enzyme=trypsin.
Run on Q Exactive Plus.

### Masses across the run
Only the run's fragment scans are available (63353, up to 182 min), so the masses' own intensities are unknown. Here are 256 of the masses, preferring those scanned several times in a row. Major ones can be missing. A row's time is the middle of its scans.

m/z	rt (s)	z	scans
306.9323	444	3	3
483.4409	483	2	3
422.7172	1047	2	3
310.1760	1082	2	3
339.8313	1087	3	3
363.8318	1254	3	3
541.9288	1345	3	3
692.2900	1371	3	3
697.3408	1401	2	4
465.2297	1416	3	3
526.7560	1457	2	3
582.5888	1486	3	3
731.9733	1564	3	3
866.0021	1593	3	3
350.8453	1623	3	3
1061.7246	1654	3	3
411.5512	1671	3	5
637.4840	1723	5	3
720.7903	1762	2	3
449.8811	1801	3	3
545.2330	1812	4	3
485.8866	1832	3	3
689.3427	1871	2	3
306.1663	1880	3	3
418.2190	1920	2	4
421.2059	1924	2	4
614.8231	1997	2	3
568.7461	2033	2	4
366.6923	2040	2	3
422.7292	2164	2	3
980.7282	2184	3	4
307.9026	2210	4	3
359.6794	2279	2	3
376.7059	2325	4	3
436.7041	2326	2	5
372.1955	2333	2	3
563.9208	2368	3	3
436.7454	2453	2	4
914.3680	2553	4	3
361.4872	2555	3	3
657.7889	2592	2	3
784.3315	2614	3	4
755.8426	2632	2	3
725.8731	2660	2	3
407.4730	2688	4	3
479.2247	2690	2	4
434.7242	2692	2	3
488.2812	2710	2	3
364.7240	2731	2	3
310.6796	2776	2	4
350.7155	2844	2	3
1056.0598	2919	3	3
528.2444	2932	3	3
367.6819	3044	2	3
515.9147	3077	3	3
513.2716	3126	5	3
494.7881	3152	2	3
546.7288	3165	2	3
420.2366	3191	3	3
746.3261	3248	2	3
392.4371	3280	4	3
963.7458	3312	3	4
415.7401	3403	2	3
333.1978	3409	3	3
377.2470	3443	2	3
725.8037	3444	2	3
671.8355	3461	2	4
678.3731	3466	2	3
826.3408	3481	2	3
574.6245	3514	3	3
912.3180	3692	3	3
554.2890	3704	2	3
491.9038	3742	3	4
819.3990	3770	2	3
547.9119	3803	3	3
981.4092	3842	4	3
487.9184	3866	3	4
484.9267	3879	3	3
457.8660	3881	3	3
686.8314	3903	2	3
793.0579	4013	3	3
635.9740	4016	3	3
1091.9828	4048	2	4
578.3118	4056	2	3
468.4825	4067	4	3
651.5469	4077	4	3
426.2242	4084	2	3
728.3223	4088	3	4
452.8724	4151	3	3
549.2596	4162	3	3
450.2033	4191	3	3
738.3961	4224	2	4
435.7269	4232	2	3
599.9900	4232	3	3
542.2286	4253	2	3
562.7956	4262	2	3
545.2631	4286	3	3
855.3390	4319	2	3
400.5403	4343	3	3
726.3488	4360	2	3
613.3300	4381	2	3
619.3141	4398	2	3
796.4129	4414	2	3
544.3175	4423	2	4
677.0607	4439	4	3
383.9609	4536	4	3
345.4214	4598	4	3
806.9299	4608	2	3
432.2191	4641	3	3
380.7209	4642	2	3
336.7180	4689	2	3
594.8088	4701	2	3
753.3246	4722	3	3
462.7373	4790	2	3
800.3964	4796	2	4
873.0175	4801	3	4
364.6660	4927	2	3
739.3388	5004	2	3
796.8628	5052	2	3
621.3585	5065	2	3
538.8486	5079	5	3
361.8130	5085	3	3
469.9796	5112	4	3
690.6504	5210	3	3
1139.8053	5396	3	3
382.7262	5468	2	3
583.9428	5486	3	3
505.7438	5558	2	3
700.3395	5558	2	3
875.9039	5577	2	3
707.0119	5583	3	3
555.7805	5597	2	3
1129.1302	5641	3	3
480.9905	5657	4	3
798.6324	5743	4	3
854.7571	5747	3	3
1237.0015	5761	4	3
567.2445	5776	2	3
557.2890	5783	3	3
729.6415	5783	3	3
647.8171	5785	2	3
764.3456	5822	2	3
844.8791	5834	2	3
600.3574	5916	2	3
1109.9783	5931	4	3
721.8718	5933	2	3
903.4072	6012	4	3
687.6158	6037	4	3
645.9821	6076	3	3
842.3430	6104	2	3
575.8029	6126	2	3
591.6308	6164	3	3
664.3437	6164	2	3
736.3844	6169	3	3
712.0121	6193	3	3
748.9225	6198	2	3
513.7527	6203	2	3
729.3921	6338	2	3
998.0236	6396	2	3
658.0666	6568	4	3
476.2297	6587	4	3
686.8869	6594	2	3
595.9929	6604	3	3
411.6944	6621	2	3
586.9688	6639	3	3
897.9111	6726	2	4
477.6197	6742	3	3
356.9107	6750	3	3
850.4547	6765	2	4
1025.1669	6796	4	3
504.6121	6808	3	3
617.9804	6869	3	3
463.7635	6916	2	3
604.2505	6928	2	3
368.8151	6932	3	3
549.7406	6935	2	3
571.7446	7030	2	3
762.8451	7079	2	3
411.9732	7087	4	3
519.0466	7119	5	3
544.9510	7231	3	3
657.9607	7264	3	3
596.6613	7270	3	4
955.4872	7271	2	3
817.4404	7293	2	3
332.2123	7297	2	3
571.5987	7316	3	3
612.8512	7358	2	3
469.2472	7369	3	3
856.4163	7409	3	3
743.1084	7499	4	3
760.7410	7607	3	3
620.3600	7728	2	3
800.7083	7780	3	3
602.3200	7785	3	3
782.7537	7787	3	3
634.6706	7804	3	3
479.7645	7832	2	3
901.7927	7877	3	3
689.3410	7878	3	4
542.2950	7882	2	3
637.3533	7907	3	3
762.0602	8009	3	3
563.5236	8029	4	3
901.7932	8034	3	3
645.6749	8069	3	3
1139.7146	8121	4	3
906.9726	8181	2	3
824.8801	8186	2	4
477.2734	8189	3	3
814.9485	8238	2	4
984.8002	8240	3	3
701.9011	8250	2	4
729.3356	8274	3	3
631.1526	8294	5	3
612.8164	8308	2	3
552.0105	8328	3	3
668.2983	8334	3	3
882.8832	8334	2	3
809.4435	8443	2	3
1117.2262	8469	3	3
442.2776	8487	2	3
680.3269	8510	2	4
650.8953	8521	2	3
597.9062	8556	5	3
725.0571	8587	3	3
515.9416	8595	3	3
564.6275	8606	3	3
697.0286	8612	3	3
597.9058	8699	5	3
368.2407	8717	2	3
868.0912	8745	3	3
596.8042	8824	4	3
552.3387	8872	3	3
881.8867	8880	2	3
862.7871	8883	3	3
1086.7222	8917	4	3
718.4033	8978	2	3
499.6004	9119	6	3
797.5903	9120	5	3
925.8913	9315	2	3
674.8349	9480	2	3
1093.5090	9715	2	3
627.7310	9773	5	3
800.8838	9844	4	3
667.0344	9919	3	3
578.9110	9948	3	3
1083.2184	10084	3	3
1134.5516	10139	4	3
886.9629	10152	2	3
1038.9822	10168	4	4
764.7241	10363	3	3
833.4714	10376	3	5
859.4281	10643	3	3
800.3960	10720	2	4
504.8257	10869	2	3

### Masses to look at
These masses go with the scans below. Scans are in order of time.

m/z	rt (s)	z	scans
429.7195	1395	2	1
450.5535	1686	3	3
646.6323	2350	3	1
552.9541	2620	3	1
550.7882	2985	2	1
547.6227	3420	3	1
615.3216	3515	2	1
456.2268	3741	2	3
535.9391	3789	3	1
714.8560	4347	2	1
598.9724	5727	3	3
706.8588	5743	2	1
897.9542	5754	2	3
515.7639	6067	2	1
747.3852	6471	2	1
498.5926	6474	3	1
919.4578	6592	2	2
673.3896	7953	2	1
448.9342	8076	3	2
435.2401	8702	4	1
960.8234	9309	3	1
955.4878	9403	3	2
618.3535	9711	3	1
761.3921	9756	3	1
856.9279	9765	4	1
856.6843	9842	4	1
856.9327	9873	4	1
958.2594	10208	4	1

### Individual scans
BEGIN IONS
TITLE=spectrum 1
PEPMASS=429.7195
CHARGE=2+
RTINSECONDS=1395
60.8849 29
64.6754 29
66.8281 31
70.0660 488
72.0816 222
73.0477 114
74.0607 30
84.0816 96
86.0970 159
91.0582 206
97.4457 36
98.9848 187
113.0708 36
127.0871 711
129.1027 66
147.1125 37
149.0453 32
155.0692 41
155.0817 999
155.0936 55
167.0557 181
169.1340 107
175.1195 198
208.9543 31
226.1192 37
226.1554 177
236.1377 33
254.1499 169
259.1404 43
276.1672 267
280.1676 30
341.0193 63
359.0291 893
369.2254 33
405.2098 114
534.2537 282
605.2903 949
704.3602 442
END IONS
Candidate peptides: {"GPVAEETR": "very strong, 99%"}
Fragment ions: 70.0660: imm. P; 72.0816: imm. V; 74.0607: imm. T; 127.0871: a2; 155.0817: b2; 175.1195: y1; 226.1554: a3; 236.1377: b3-H2O; 254.1499: b3; 259.1404: y2-NH3; 276.1672: y2; 405.2098: y3; 534.2537: y4; 605.2903: y5; 704.3602: y6

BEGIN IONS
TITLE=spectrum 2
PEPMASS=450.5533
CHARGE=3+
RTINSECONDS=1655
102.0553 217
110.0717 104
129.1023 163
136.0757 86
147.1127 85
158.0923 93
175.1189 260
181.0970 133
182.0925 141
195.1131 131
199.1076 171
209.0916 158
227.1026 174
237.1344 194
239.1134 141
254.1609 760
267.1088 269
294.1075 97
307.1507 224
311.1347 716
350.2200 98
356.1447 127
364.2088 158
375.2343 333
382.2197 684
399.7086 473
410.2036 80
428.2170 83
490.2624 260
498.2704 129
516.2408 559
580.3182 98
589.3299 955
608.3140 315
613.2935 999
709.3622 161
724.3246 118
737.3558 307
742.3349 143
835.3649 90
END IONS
Candidate peptides: {"RPQPEEPPRED": "very strong, 99%"}
Fragment ions: 102.0553: imm. E; 195.1131: internal PP; 199.1076: internal PE-CO; 209.0916: internal PE-H2O; 227.1026: internal PE; 237.1344: b2-NH3; 254.1609: b2; 307.1507: y5^2+; 356.1447: internal PEE; 364.2088: b3-H2O; 382.2197: b3; 516.2408: y4; 580.3182: a5; 608.3140: b5; 613.2935: y5; 709.3622: a6; 724.3246: y6-H2O; 737.3558: b6; 742.3349: y6

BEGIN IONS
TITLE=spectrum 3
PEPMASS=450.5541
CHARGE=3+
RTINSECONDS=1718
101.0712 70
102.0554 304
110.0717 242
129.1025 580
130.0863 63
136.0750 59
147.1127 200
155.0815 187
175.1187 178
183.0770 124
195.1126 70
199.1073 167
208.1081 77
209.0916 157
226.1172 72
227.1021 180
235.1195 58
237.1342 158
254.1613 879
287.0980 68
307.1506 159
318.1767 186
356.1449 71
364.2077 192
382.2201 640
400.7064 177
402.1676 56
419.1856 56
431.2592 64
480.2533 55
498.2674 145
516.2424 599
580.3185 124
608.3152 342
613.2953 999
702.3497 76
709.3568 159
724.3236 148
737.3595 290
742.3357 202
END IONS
The same precursor as scan 2. Shared peaks include that scan's b2, b3, b5, b6, y4, y5, y5^2+ and y6.
Candidate peptides: {"RPQPEEPPRED": "very strong, 99%"}
Fragment ions: 101.0712: imm. Q; 102.0554: imm. E; 195.1126: internal PP; 199.1073: internal PE-CO; 209.0916: internal PE-H2O; 226.1172: internal PQ; 227.1021: internal PE; 237.1342: b2-NH3; 254.1613: b2; 307.1506: y5^2+; 356.1449: internal PEE; 364.2077: b3-H2O; 382.2201: b3; 419.1856: y3; 480.2533: internal EPPR; 516.2424: y4; 580.3185: a5; 608.3152: b5; 613.2953: y5; 724.3236: y6-H2O; 737.3595: b6; 742.3357: y6

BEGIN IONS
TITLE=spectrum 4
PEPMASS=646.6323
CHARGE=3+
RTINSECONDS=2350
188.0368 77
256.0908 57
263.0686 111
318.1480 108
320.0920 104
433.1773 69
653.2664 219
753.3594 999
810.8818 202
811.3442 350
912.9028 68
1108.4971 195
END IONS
Candidate peptides: {"LGM[Oxidation]DPSGRPTVSASGC[Carbamidomethyl]SSR": "strong, 90%"}
Fragment ions: 263.0686: internal M[Oxidation]D; 318.1480: b3; 320.0920: internal GM[Oxidation]D; 433.1773: b4; 653.2664: y6; 753.3594: y15^2+; 810.8818: y16^2+; 811.3442: y8; 912.9028: y18^2+; 1108.4971: y11

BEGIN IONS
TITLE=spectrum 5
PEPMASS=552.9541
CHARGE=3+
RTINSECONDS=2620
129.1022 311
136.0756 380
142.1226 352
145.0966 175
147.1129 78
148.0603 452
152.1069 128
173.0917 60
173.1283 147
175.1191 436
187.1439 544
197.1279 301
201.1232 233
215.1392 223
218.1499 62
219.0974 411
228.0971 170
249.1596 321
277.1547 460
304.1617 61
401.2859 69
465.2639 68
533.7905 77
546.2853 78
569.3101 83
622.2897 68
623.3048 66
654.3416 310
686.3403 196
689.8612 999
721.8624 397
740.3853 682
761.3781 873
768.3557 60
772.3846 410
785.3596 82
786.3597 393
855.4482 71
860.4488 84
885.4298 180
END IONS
Candidate peptides: {"ITASM[Oxidation]AHNREELLR": "very strong, 99%"}
Fragment ions: 175.1191: y1; 187.1439: a2; 197.1279: b2-H2O; 215.1392: b2; 401.2859: y3; 465.2639: y7^2+; 533.7905: y8^2+; 569.3101: y9^2+; 654.3416: y11-CH4SO^2+; 686.3403: y11^2+; 689.8612: y12-CH4SO^2+; 721.8624: y12^2+; 740.3853: y13-CH4SO^2+; 772.3846: y13^2+

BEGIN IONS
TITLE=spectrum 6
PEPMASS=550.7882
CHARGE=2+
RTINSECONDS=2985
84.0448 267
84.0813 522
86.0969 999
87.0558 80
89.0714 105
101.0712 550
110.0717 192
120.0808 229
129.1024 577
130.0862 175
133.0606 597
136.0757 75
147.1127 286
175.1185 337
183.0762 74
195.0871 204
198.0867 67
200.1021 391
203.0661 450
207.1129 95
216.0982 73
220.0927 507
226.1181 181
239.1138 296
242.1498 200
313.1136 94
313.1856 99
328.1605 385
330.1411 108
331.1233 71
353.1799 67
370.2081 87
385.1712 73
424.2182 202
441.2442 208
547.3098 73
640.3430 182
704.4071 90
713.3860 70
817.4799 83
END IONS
Candidate peptides: {"AQQIQALQSN": "very strong, 99%"}
Fragment ions: 84.0448: imm. Q-NH3; 86.0969: imm. L/I; 87.0558: imm. N; 101.0712: imm. Q; 133.0606: y1; 183.0762: b2-NH3; 198.0867: internal QS-H2O; 200.1021: b2; 203.0661: y2-NH3; 216.0982: internal QS; 220.0927: y2; 242.1498: internal QI; 313.1856: internal IQA; 328.1605: b3; 330.1411: y3-H2O; 331.1233: y3-NH3; 370.2081: internal QQI; 424.2182: b4-NH3; 441.2442: b4; 640.3430: b6

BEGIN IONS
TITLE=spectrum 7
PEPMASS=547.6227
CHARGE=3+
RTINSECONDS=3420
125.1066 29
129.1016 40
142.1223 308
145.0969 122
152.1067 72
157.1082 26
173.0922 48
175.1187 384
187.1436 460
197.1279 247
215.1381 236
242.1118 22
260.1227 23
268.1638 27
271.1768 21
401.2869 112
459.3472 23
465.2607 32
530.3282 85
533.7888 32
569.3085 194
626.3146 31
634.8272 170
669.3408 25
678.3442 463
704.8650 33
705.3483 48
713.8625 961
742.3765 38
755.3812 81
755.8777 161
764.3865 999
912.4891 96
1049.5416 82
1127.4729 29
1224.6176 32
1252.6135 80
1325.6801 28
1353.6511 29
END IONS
Compared with scan 5, this peptide measures about 15.99 Da lighter. Recurring here: that scan's b2, y1, y3, y7^2+, y8^2+ and y9^2+. Moved by the same mass, divided by the ion's charge: scan 5's y11^2+ to 678.3442, y12^2+ to 713.8625, y13^2+ to 764.3865.
Candidate peptides: {"ITASMAHNREELLR": "very strong, 99%"}
Fragment ions: 145.0969: internal TA-CO; 157.1082: y1-H2O; 173.0922: internal TA; 175.1187: y1; 187.1436: a2; 197.1279: b2-H2O; 215.1381: b2; 242.1118: internal TAS-H2O; 260.1227: internal TAS; 268.1638: b3-H2O; 271.1768: y2-NH3; 401.2869: y3; 465.2607: y7^2+; 530.3282: y4; 533.7888: y8^2+; 569.3085: y9^2+; 626.3146: y10-NH3^2+; 634.8272: y10^2+; 669.3408: y11-H2O^2+; 678.3442: y11^2+; 705.3483: y12-NH3^2+; 713.8625: y12^2+; 755.3812: y13-H2O^2+; 755.8777: y13-NH3^2+; 764.3865: y13^2+; 912.4891: y7-NH3; 1049.5416: y8-NH3; 1353.6511: b12

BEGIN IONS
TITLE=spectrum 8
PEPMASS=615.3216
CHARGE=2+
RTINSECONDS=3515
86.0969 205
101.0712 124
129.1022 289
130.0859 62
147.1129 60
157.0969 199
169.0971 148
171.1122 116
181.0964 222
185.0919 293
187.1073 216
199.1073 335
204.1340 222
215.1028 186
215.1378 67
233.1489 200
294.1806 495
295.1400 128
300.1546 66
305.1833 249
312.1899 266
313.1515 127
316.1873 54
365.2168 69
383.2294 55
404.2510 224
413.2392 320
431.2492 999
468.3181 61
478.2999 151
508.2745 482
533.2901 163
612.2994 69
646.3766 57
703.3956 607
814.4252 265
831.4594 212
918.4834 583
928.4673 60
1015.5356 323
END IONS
Candidate peptides: {"VDPSQGLEVTGK": "very strong, 99%"}
Fragment ions: 86.0969: imm. L/I; 101.0712: imm. Q; 129.1022: y1-H2O; 130.0859: y1-NH3; 147.1129: y1; 157.0969: internal PS-CO; 171.1122: internal GL; 185.0919: internal PS; 187.1073: a2; 204.1340: y2; 215.1028: b2; 295.1400: internal PSQ-H2O; 300.1546: internal GLE; 305.1833: y3; 313.1515: internal PSQ; 404.2510: y4; 508.2745: y10^2+; 533.2901: y5; 612.2994: internal PSQGLE; 646.3766: y6; 703.3956: y7; 814.4252: y8-NH3; 831.4594: y8; 918.4834: y9; 1015.5356: y10

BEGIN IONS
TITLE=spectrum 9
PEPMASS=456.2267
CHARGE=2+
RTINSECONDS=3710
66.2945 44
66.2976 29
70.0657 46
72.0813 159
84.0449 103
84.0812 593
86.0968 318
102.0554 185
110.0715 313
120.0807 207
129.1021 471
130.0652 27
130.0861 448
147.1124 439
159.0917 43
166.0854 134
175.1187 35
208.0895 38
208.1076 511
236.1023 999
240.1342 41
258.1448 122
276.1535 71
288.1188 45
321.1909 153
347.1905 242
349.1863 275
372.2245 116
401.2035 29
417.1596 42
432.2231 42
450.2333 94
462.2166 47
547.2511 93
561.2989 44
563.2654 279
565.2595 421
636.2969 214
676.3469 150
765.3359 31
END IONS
Candidate peptides: {"SSKFDAEK": "very strong, 98%"}
Fragment ions: 84.0449: imm. E-H2O; 84.0812: imm. K-NH3; 102.0554: imm. E; 120.0807: imm. F; 129.1021: y1-H2O; 130.0861: y1-NH3; 147.1124: y1; 258.1448: y2-H2O; 276.1535: y2; 347.1905: y3; 432.2231: b4-H2O; 450.2333: b4; 462.2166: y4; 547.2511: b5-H2O; 565.2595: b5; 636.2969: b6; 765.3359: b7

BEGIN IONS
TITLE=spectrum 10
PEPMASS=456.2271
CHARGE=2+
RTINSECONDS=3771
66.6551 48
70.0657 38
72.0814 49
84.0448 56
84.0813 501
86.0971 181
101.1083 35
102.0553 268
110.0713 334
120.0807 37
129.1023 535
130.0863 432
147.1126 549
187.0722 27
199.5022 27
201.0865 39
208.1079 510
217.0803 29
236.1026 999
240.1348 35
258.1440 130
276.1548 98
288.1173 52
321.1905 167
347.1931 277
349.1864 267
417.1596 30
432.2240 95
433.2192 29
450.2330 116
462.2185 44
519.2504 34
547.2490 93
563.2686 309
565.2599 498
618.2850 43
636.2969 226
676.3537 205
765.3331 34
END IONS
The same precursor as scan 9. Shared peaks include that scan's b4, b5, b6, b7, y1, y2, y3 and y4.
Candidate peptides: {"SSKFDAEK": "very strong, 99%"}
Fragment ions: 84.0448: imm. E-H2O; 84.0813: imm. K-NH3; 101.1083: imm. K; 102.0553: imm. E; 120.0807: imm. F; 129.1023: y1-H2O; 130.0863: y1-NH3; 147.1126: y1; 258.1440: y2-H2O; 276.1548: y2; 347.1931: y3; 432.2240: b4-H2O; 450.2330: b4; 462.2185: y4; 547.2490: b5-H2O; 565.2599: b5; 618.2850: b6-H2O; 636.2969: b6; 765.3331: b7

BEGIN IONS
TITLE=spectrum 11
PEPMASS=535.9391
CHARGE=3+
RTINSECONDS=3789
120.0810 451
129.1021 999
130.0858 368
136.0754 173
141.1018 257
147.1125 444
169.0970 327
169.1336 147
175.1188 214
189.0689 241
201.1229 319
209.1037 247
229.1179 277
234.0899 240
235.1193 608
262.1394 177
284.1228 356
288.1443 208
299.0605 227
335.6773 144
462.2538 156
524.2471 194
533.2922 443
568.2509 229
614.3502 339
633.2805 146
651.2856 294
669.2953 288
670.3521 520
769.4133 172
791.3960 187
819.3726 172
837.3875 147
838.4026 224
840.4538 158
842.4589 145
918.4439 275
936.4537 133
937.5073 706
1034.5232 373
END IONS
Candidate peptides: {"HPADFTPAVHASLDK": "very strong, 99%"}
Fragment ions: 120.0810: imm. F; 129.1021: y1-H2O; 130.0858: y1-NH3; 141.1018: internal PA-CO; 147.1125: y1; 169.0970: internal PA; 201.1229: internal SL; 209.1037: internal HA; 229.1179: internal LD; 235.1193: b2; 262.1394: y2; 284.1228: internal PAD; 288.1443: b3-H2O; 335.6773: y6^2+; 462.2538: y4; 533.2922: y5; 568.2509: b5; 651.2856: b6-H2O; 669.2953: b6; 670.3521: y6; 769.4133: y7; 819.3726: b8-H2O; 837.3875: b8; 840.4538: y8; 918.4439: b9-H2O; 936.4537: b9; 937.5073: y9

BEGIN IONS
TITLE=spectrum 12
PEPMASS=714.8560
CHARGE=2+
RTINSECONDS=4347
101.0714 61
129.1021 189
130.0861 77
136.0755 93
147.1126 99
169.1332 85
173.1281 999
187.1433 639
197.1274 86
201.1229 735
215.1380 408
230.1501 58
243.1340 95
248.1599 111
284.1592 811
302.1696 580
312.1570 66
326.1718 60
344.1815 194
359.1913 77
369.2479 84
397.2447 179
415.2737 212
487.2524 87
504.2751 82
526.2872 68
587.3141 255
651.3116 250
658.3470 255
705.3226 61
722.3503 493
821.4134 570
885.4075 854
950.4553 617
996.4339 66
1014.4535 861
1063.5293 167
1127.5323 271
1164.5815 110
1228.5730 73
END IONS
Candidate peptides: {"SLTLEYAM[Oxidation]QQTK": "very strong, 99%"}
Fragment ions: 101.0714: imm. Q; 129.1021: y1-H2O; 130.0861: y1-NH3; 136.0755: imm. Y; 147.1126: y1; 173.1281: a2; 187.1433: internal LT-CO; 197.1274: internal LT-H2O; 201.1229: b2; 215.1380: internal LT; 230.1501: y2-H2O; 243.1340: internal LE; 248.1599: y2; 284.1592: b3-H2O; 302.1696: b3; 326.1718: internal TLE-H2O; 344.1815: internal TLE; 359.1913: y3-NH3; 397.2447: b4-H2O; 487.2524: y4-NH3; 504.2751: y4; 526.2872: b5-H2O; 587.3141: y5-CH4SO; 651.3116: y5; 658.3470: y6-CH4SO; 705.3226: y6-NH3; 722.3503: y6; 821.4134: y7-CH4SO; 885.4075: y7; 950.4553: y8-CH4SO; 996.4339: y8-H2O; 1014.4535: y8; 1127.5323: y9; 1164.5815: y10-CH4SO; 1228.5730: y10

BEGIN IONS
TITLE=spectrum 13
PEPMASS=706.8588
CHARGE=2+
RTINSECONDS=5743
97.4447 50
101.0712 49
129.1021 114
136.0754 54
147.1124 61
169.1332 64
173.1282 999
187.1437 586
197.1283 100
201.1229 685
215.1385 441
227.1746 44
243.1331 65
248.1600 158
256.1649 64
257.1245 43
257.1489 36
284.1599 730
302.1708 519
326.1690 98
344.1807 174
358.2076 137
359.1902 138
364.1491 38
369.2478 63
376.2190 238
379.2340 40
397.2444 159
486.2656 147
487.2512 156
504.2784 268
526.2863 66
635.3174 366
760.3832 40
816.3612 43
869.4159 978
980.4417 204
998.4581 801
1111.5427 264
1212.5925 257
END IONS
Against scan 12, this peptide measures about 15.99 Da lighter. Recurring here: that scan's b2, b3, y1, y2 and y4. Moved by the same mass: that scan's y5 to 635.3174, y7 to 869.4159, y8 to 998.4581, y9 to 1111.5427, y10 to 1212.5925.
Candidate peptides: {"SLTLEYAMQQTK": "very strong, 99%"}
Fragment ions: 101.0712: imm. Q; 129.1021: y1-H2O; 136.0754: imm. Y; 147.1124: y1; 173.1282: a2; 187.1437: internal LT-CO; 197.1283: internal LT-H2O; 201.1229: b2; 215.1385: internal LT; 243.1331: internal LE; 248.1600: y2; 257.1245: internal QQ; 284.1599: b3-H2O; 302.1708: b3; 326.1690: internal TLE-H2O; 344.1807: internal TLE; 358.2076: y3-H2O; 359.1902: y3-NH3; 364.1491: internal EYA; 376.2190: y3; 397.2444: b4-H2O; 486.2656: y4-H2O; 487.2512: y4-NH3; 504.2784: y4; 526.2863: b5-H2O; 635.3174: y5; 760.3832: b7-H2O; 869.4159: y7; 980.4417: y8-H2O; 998.4581: y8; 1111.5427: y9; 1212.5925: y10

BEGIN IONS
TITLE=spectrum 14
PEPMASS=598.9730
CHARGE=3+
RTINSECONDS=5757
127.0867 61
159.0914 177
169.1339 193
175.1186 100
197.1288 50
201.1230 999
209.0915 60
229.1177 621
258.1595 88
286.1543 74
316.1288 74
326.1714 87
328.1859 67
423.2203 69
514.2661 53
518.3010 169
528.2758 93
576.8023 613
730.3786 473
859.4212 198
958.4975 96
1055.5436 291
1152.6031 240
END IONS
Candidate peptides: {"DIVWEPPVEPDNTKR": "very strong, 99%"}
Fragment ions: 159.0914: imm. W; 169.1339: internal PV-CO; 175.1186: y1; 197.1288: internal PV; 201.1230: a2; 229.1177: b2; 258.1595: internal VW-CO; 286.1543: internal VW; 316.1288: internal WE; 326.1714: internal PVE; 328.1859: b3; 423.2203: internal EPPV; 514.2661: b4; 518.3010: y4; 528.2758: y9^2+; 576.8023: y10^2+; 730.3786: y6; 859.4212: y7; 958.4975: y8; 1055.5436: y9; 1152.6031: y10

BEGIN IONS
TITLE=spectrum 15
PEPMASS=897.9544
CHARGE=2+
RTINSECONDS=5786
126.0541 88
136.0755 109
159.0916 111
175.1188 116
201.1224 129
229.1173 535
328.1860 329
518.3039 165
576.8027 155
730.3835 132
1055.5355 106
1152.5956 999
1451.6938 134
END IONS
Same neutral mass as scan 14, at another charge and at about the same time. Shared peaks include scan 14's b2, b3, y1, y4, y6, y10 and y10^2+.
Candidate peptides: {"DIVWEPPVEPDNTKR": "very strong, 99%"}
Fragment ions: 159.0916: imm. W; 175.1188: y1; 201.1224: a2; 229.1173: b2; 328.1860: b3; 518.3039: y4; 576.8027: y10^2+; 730.3835: y6; 1152.5956: y10

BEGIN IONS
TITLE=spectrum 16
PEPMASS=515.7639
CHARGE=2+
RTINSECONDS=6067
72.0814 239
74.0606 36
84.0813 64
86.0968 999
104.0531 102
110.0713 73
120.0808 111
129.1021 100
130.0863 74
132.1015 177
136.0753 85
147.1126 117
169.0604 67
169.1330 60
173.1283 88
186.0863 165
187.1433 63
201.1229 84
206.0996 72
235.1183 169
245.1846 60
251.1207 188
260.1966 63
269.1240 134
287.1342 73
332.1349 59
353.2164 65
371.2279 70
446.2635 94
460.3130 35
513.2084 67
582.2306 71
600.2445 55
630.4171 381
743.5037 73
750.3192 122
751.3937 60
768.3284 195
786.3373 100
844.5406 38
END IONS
Candidate peptides: {"HPDYSVSLL": "very strong, 99%"}
Fragment ions: 72.0814: imm. V; 86.0968: imm. L/I; 110.0713: imm. H; 132.1015: y1; 136.0753: imm. Y; 173.1283: internal SL-CO; 201.1229: internal SL; 235.1183: b2; 245.1846: y2; 332.1349: b3-H2O; 513.2084: b4; 582.2306: b5-H2O; 600.2445: b5; 768.3284: b7-H2O; 786.3373: b7

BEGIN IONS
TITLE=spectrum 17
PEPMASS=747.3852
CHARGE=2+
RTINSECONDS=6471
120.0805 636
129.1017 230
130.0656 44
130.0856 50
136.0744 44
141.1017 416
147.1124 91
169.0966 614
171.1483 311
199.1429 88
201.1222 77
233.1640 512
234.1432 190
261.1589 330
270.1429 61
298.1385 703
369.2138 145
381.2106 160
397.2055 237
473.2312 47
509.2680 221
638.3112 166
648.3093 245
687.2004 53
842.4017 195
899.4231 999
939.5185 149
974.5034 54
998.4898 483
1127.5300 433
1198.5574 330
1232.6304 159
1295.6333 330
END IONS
Candidate peptides: {"VVPAEVGGFEGAFSK": "very strong, 99%"}
Fragment ions: 120.0805: imm. F; 129.1017: y1-H2O; 130.0856: y1-NH3; 141.1017: internal PA-CO; 147.1124: y1; 169.0966: internal PA; 171.1483: a2; 199.1429: b2; 234.1432: y2; 298.1385: internal PAE; 381.2106: y3; 397.2055: internal VPAE; 509.2680: y5; 638.3112: y6; 648.3093: y13^2+; 842.4017: y8; 899.4231: y9; 998.4898: y10; 1127.5300: y11; 1198.5574: y12

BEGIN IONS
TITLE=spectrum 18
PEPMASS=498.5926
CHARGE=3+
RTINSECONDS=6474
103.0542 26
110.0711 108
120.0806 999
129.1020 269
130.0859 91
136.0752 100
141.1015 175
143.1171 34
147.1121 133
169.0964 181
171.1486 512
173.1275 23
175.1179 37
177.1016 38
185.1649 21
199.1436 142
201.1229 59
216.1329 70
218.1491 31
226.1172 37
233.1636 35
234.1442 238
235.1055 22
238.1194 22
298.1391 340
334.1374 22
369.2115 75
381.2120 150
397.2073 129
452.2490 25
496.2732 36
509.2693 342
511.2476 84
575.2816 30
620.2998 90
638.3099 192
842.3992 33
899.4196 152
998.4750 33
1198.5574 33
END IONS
The same neutral mass as scan 17, in a different charge state and at about the same time. The peaks in common include scan 17's y1, y2, y3, y5, y6, y8, y9 and y12.
Candidate peptides: {"VVPAEVGGFEGAFSK": "very strong, 99%"}
Fragment ions: 120.0806: imm. F; 129.1020: y1-H2O; 130.0859: y1-NH3; 141.1015: internal PA-CO; 147.1121: y1; 169.0964: internal PA; 171.1486: a2; 199.1436: b2; 216.1329: y2-H2O; 234.1442: y2; 235.1055: internal FS; 298.1391: internal PAE; 334.1374: internal GFE; 381.2120: y3; 397.2073: internal VPAE; 452.2490: y4; 496.2732: b5; 509.2693: y5; 511.2476: internal PAEVGG; 620.2998: y6-H2O; 638.3099: y6; 842.3992: y8; 899.4196: y9; 1198.5574: y12

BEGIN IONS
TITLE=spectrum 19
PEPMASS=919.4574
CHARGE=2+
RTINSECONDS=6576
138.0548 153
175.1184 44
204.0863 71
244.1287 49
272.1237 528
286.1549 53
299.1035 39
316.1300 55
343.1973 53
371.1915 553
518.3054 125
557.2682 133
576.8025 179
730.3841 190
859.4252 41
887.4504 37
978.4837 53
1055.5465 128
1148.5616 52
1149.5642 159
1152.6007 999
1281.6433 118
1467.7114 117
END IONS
Relative to scan 14, the neutral mass is about 43.00 Da heavier. Shared peaks include scan 14's y1, y4, y6, y7, y9, y10 and y10^2+. Moved by the same mass: that scan's b2 to 272.1237, b3 to 371.1915, b4 to 557.2682.
Candidate peptides: {"[Carbamyl]-DIVWEPPVEPDNTKR": "strong, 90%"}
Fragment ions: 175.1184: y1; 244.1287: a2; 272.1237: b2; 286.1549: internal VW; 316.1300: internal WE; 343.1973: a3; 371.1915: b3; 518.3054: y4; 557.2682: b4; 576.8025: y10^2+; 730.3841: y6; 859.4252: y7; 1055.5465: y9; 1152.6007: y10; 1281.6433: y11; 1467.7114: y12

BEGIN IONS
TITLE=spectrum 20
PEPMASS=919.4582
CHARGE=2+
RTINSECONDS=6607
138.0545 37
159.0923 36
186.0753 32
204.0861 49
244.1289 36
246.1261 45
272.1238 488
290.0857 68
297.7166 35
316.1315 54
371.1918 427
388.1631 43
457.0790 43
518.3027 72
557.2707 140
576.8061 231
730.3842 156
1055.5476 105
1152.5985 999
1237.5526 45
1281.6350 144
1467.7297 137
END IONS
The same precursor as scan 19. The peaks in common include scan 19's b4, y4, y6, y9, y10, y10^2+, y11 and y12.
Candidate peptides: {"[Carbamyl]-DIVWEPPVEPDNTKR": "strong, 85%", "other": "very weak, 15%"}
Fragment ions: 159.0923: imm. W; 244.1289: a2; 272.1238: b2; 316.1315: internal WE; 371.1918: b3; 518.3027: y4; 557.2707: b4; 576.8061: y10^2+; 730.3842: y6; 1055.5476: y9; 1152.5985: y10; 1281.6350: y11; 1467.7297: y12

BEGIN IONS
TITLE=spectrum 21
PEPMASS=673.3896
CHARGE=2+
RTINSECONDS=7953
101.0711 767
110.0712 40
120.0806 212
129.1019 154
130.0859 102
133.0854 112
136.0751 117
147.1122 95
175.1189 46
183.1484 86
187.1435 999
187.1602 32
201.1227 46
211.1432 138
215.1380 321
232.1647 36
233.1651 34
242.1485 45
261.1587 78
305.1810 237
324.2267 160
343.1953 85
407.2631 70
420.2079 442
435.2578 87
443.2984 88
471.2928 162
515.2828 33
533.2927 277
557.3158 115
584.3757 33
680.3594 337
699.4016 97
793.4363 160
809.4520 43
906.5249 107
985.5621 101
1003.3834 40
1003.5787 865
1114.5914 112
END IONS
Candidate peptides: {"TLQPLLFIN[Deamidated]SAK": "very strong, 99%"}
Fragment ions: 101.0711: imm. Q; 120.0806: imm. F; 129.1019: y1-H2O; 130.0859: y1-NH3; 147.1122: y1; 183.1484: internal PL-CO; 187.1435: a2; 201.1227: y2-NH3; 211.1432: internal PL; 215.1380: b2; 233.1651: internal LF-CO; 242.1485: internal LQ; 261.1587: internal LF; 305.1810: y3; 324.2267: internal PLL; 343.1953: b3; 420.2079: y4; 471.2928: internal PLLF; 515.2828: y5-H2O; 533.2927: y5; 557.3158: y10-H2O^2+; 584.3757: internal PLLFI; 680.3594: y6; 699.4016: internal PLLFIN[Deamidated]; 793.4363: y7; 906.5249: y8; 985.5621: y9-H2O; 1003.5787: y9

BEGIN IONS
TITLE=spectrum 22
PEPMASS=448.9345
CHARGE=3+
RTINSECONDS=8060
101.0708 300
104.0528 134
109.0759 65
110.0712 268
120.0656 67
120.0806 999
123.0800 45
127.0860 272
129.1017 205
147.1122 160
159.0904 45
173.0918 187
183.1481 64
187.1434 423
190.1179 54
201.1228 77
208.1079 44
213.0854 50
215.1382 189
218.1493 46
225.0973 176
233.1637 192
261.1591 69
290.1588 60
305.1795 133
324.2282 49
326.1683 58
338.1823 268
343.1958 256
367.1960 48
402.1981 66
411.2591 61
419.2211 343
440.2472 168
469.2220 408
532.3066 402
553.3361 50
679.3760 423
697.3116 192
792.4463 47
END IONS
Against scan 21, this peptide measures about 0.98 Da lighter. The peaks in common include that scan's b2, b3, y1 and y3. Moved by the same mass: scan 21's y4 to 419.2211, y5 to 532.3066, y6 to 679.3760, y7 to 792.4463.
Candidate peptides: {"TLQPLLFINSAK": "very strong, 99%"}
Fragment ions: 101.0708: imm. Q; 120.0806: imm. F; 129.1017: y1-H2O; 147.1122: y1; 187.1434: a2; 201.1228: y2-NH3; 215.1382: b2; 218.1493: y2; 233.1637: internal LF-CO; 261.1591: internal LF; 305.1795: y3; 324.2282: internal PLL; 326.1683: b3-NH3; 343.1958: b3; 402.1981: y4-NH3; 419.2211: y4; 440.2472: b4; 532.3066: y5; 553.3361: b5; 679.3760: y6; 792.4463: y7

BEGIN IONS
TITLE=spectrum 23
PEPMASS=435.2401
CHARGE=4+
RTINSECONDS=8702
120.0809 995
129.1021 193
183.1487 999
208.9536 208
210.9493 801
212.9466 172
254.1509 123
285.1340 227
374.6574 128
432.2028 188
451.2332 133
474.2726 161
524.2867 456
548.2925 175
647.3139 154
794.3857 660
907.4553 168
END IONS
Candidate peptides: {"TKFFPIPIFHFSEK": "strong, 90%"}
Fragment ions: 120.0809: imm. F; 129.1021: y1-H2O; 285.1340: internal FH; 432.2028: internal FHF; 524.2867: b4; 647.3139: y5; 794.3857: y6; 907.4553: y7

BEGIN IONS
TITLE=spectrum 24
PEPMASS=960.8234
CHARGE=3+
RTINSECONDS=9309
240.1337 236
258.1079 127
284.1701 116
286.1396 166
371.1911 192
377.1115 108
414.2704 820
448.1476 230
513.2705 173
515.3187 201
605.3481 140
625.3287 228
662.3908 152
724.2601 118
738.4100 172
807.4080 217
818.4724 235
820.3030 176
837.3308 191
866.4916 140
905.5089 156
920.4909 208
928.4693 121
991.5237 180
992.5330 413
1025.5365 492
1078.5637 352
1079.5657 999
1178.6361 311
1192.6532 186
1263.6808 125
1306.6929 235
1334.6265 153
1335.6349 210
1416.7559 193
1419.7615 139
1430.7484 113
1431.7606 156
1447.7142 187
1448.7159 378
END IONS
Candidate peptides: {"M[Oxidation]DNAFELPTGAGLQLQVSSSGVFTPGIK": "very strong, 99%"}
Fragment ions: 377.1115: b3; 414.2704: y4; 448.1476: b4; 515.3187: y5; 662.3908: y6; 724.2601: b6; 818.4724: y8; 820.3030: b7-NH3; 837.3308: b7; 905.5089: y9; 992.5330: y10; 1079.5657: y11; 1178.6361: y12; 1306.6929: y13; 1419.7615: y14

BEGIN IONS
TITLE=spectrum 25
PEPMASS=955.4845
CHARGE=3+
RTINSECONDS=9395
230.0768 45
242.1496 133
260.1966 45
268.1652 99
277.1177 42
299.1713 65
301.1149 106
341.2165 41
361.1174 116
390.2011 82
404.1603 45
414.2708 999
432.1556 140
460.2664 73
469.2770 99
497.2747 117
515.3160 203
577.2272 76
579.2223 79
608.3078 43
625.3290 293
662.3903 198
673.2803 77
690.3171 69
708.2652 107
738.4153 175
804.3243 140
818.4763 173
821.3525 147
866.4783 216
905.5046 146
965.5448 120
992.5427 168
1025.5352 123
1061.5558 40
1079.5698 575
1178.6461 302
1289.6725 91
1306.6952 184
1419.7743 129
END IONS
Relative to scan 24, the neutral mass is about 16.02 Da lighter. The peaks in common include scan 24's y6, y8, y9, y10, y11, y12, y13 and y14.
Candidate peptides: {"MDNAFELPTGAGLQLQVSSSGVFTPGIK": "very strong, 99%"}
Fragment ions: 230.0768: internal DN; 242.1496: internal LQ; 260.1966: y2; 268.1652: internal PGI; 277.1177: internal FE; 299.1713: internal GLQ; 301.1149: internal DNA; 341.2165: internal LQV; 361.1174: b3; 390.2011: internal FEL; 404.1603: a4; 414.2708: y4; 432.1556: b4; 469.2770: internal QLQV; 497.2747: internal PTGAGL; 515.3160: y5; 579.2223: b5; 662.3903: y6; 708.2652: b6; 804.3243: b7-NH3; 818.4763: y8; 821.3525: b7; 905.5046: y9; 992.5427: y10; 1061.5558: y11-H2O; 1079.5698: y11; 1178.6461: y12; 1289.6725: y13-NH3; 1306.6952: y13; 1419.7743: y14

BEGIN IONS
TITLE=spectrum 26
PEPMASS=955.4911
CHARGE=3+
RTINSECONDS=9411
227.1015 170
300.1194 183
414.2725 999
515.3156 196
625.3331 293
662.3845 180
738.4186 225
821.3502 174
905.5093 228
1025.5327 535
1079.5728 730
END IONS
The same precursor as scan 25 and at about the same time. The peaks in common include scan 25's b7, y4, y5, y6, y9 and y11.
Candidate peptides: {"MDNAFELPTGAGLQLQVSSSGVFTPGIK": "weak, 60%", "other": "weak, 40%"}
Fragment ions: 414.2725: y4; 515.3156: y5; 662.3845: y6; 821.3502: b7; 905.5093: y9; 1079.5728: y11

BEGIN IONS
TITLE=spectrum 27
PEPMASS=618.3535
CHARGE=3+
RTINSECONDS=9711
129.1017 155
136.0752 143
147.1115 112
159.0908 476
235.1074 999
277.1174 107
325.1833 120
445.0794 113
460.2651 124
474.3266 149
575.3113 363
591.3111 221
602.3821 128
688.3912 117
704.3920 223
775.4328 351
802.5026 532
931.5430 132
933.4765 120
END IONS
Candidate peptides: {"KYAIDLAFESLQTILK": "very strong, 99%"}
Fragment ions: 129.1017: y1-H2O; 136.0752: imm. Y; 147.1115: y1; 235.1074: internal YA; 277.1174: internal FE; 474.3266: y4; 591.3111: b5; 602.3821: y5; 704.3920: b6; 775.4328: b7; 802.5026: y7; 931.5430: y8

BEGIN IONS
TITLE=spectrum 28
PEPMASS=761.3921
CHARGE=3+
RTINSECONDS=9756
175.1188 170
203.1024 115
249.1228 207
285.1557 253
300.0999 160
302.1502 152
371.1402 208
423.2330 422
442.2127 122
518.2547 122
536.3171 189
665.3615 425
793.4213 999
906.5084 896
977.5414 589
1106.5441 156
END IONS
Candidate peptides: {"GLNMAATFLGNNTAIQELFTR": "strong, 90%"}
Fragment ions: 175.1188: y1; 249.1228: internal TF; 285.1557: b3; 423.2330: y3; 536.3171: y4; 665.3615: y5; 793.4213: y6; 906.5084: y7; 977.5414: y8

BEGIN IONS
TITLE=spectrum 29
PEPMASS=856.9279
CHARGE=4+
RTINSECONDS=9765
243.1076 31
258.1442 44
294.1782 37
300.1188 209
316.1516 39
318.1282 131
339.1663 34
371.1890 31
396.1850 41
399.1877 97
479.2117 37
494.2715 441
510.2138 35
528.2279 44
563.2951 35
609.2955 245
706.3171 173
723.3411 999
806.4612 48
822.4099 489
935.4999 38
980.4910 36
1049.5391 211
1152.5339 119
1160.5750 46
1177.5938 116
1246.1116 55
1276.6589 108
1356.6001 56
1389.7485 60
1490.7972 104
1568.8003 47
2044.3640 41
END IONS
Candidate peptides: {"TESVEYVDDNKLAGYLHTLVQNLVNN[Deamidated]GYVR": "strong, 90%"}
Fragment ions: 243.1076: internal QN; 300.1188: b3-H2O; 316.1516: internal ESV; 318.1282: b3; 399.1877: b4-H2O; 479.2117: internal SVEY; 494.2715: y4; 528.2279: b5-H2O; 609.2955: y5; 706.3171: y6-NH3; 723.3411: y6; 822.4099: y7; 935.4999: y8; 1049.5391: y9; 1160.5750: y10-NH3; 1177.5938: y10; 1276.6589: y11; 1389.7485: y12; 1490.7972: y13

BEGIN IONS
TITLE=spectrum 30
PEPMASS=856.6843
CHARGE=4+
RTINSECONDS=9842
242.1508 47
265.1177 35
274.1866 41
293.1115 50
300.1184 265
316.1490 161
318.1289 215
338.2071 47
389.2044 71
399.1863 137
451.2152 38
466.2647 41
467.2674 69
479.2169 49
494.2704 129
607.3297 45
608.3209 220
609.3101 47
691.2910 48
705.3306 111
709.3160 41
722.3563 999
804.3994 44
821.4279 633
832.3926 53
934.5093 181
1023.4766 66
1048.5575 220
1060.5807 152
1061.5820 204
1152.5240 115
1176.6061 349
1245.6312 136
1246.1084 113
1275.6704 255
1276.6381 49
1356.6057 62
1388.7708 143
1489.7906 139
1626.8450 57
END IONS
Relative to scan 29, the neutral mass is about 0.97 Da lighter. The peaks in common include that scan's b3 and y4. Moved by the same mass: that scan's y5 to 608.3209, y6 to 722.3563, y7 to 821.4279, y8 to 934.5093, y9 to 1048.5575.
Candidate peptides: {"TESVEYVDDNKLAGYLHTLVQNLVNNGYVR": "strong, 90%"}
Fragment ions: 242.1508: internal LAG; 265.1177: internal EY-CO; 274.1866: y2; 293.1115: internal EY; 300.1184: b3-H2O; 316.1490: internal ESV; 318.1289: b3; 399.1863: b4-H2O; 494.2704: y4; 608.3209: y5; 691.2910: b6-H2O; 705.3306: y6-NH3; 709.3160: b6; 722.3563: y6; 804.3994: y7-NH3; 821.4279: y7; 934.5093: y8; 1048.5575: y9; 1176.6061: y10; 1245.6312: b22^2+; 1275.6704: y11; 1388.7708: y12; 1489.7906: y13; 1626.8450: y14

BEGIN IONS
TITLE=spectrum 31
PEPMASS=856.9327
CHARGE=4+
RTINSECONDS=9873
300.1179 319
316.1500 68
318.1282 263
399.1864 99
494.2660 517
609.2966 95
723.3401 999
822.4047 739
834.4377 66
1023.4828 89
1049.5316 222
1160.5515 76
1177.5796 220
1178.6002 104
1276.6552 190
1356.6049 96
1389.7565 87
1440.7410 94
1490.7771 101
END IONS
Same precursor as scan 29, but 2 min later. Shared peaks include scan 29's y5, y6, y7, y9, y10, y11, y12 and y13.
Candidate peptides: {"TESVEYVDDNKLAGYLHTLVQNLVNN[Deamidated]GYVR": "strong, 90%"}
Fragment ions: 300.1179: b3-H2O; 316.1500: internal ESV; 318.1282: b3; 399.1864: b4-H2O; 494.2660: y4; 609.2966: y5; 723.3401: y6; 822.4047: y7; 1049.5316: y9; 1160.5515: y10-NH3; 1177.5796: y10; 1276.6552: y11; 1389.7565: y12; 1490.7771: y13

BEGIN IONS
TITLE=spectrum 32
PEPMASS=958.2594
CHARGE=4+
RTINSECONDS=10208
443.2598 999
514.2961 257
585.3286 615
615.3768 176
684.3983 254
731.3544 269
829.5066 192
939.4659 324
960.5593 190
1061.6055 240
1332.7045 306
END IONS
Candidate peptides: {"SVTSDLQPYLQTLPVTAEIDNVLGIDYSLVAAPQAK": "weak, 60%", "other": "weak, 40%"}
Fragment ions: 443.2598: y4; 514.2961: y5; 585.3286: y6; 684.3983: y7; 731.3544: b7; 1332.7045: y13

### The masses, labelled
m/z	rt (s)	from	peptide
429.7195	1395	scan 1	GPVAEETR
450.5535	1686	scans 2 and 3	RPQPEEPPRED
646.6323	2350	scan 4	LGM[Oxidation]DPSGRPTVSASGC[Carbamidomethyl]SSR
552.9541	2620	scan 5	ITASM[Oxidation]AHNREELLR
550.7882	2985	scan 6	AQQIQALQSN
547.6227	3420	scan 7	ITASMAHNREELLR
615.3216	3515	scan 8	VDPSQGLEVTGK
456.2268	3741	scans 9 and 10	SSKFDAEK
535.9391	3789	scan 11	HPADFTPAVHASLDK
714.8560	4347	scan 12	SLTLEYAM[Oxidation]QQTK
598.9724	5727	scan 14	DIVWEPPVEPDNTKR
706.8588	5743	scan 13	SLTLEYAMQQTK
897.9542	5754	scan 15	DIVWEPPVEPDNTKR
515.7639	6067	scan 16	HPDYSVSLL
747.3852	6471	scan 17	VVPAEVGGFEGAFSK
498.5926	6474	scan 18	VVPAEVGGFEGAFSK
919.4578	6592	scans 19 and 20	[Carbamyl]-DIVWEPPVEPDNTKR
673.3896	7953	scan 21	TLQPLLFIN[Deamidated]SAK
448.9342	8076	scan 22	TLQPLLFINSAK
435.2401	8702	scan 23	TKFFPIPIFHFSEK
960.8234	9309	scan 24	M[Oxidation]DNAFELPTGAGLQLQVSSSGVFTPGIK
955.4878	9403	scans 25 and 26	MDNAFELPTGAGLQLQVSSSGVFTPGIK
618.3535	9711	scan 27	KYAIDLAFESLQTILK
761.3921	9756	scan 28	GLNMAATFLGNNTAIQELFTR
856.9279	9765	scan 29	TESVEYVDDNKLAGYLHTLVQNLVNN[Deamidated]GYVR
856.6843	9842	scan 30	TESVEYVDDNKLAGYLHTLVQNLVNNGYVR
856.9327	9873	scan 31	TESVEYVDDNKLAGYLHTLVQNLVNN[Deamidated]GYVR
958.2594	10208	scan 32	SVTSDLQPYLQTLPVTAEIDNVLGIDYSLVAAPQAK (uncertain)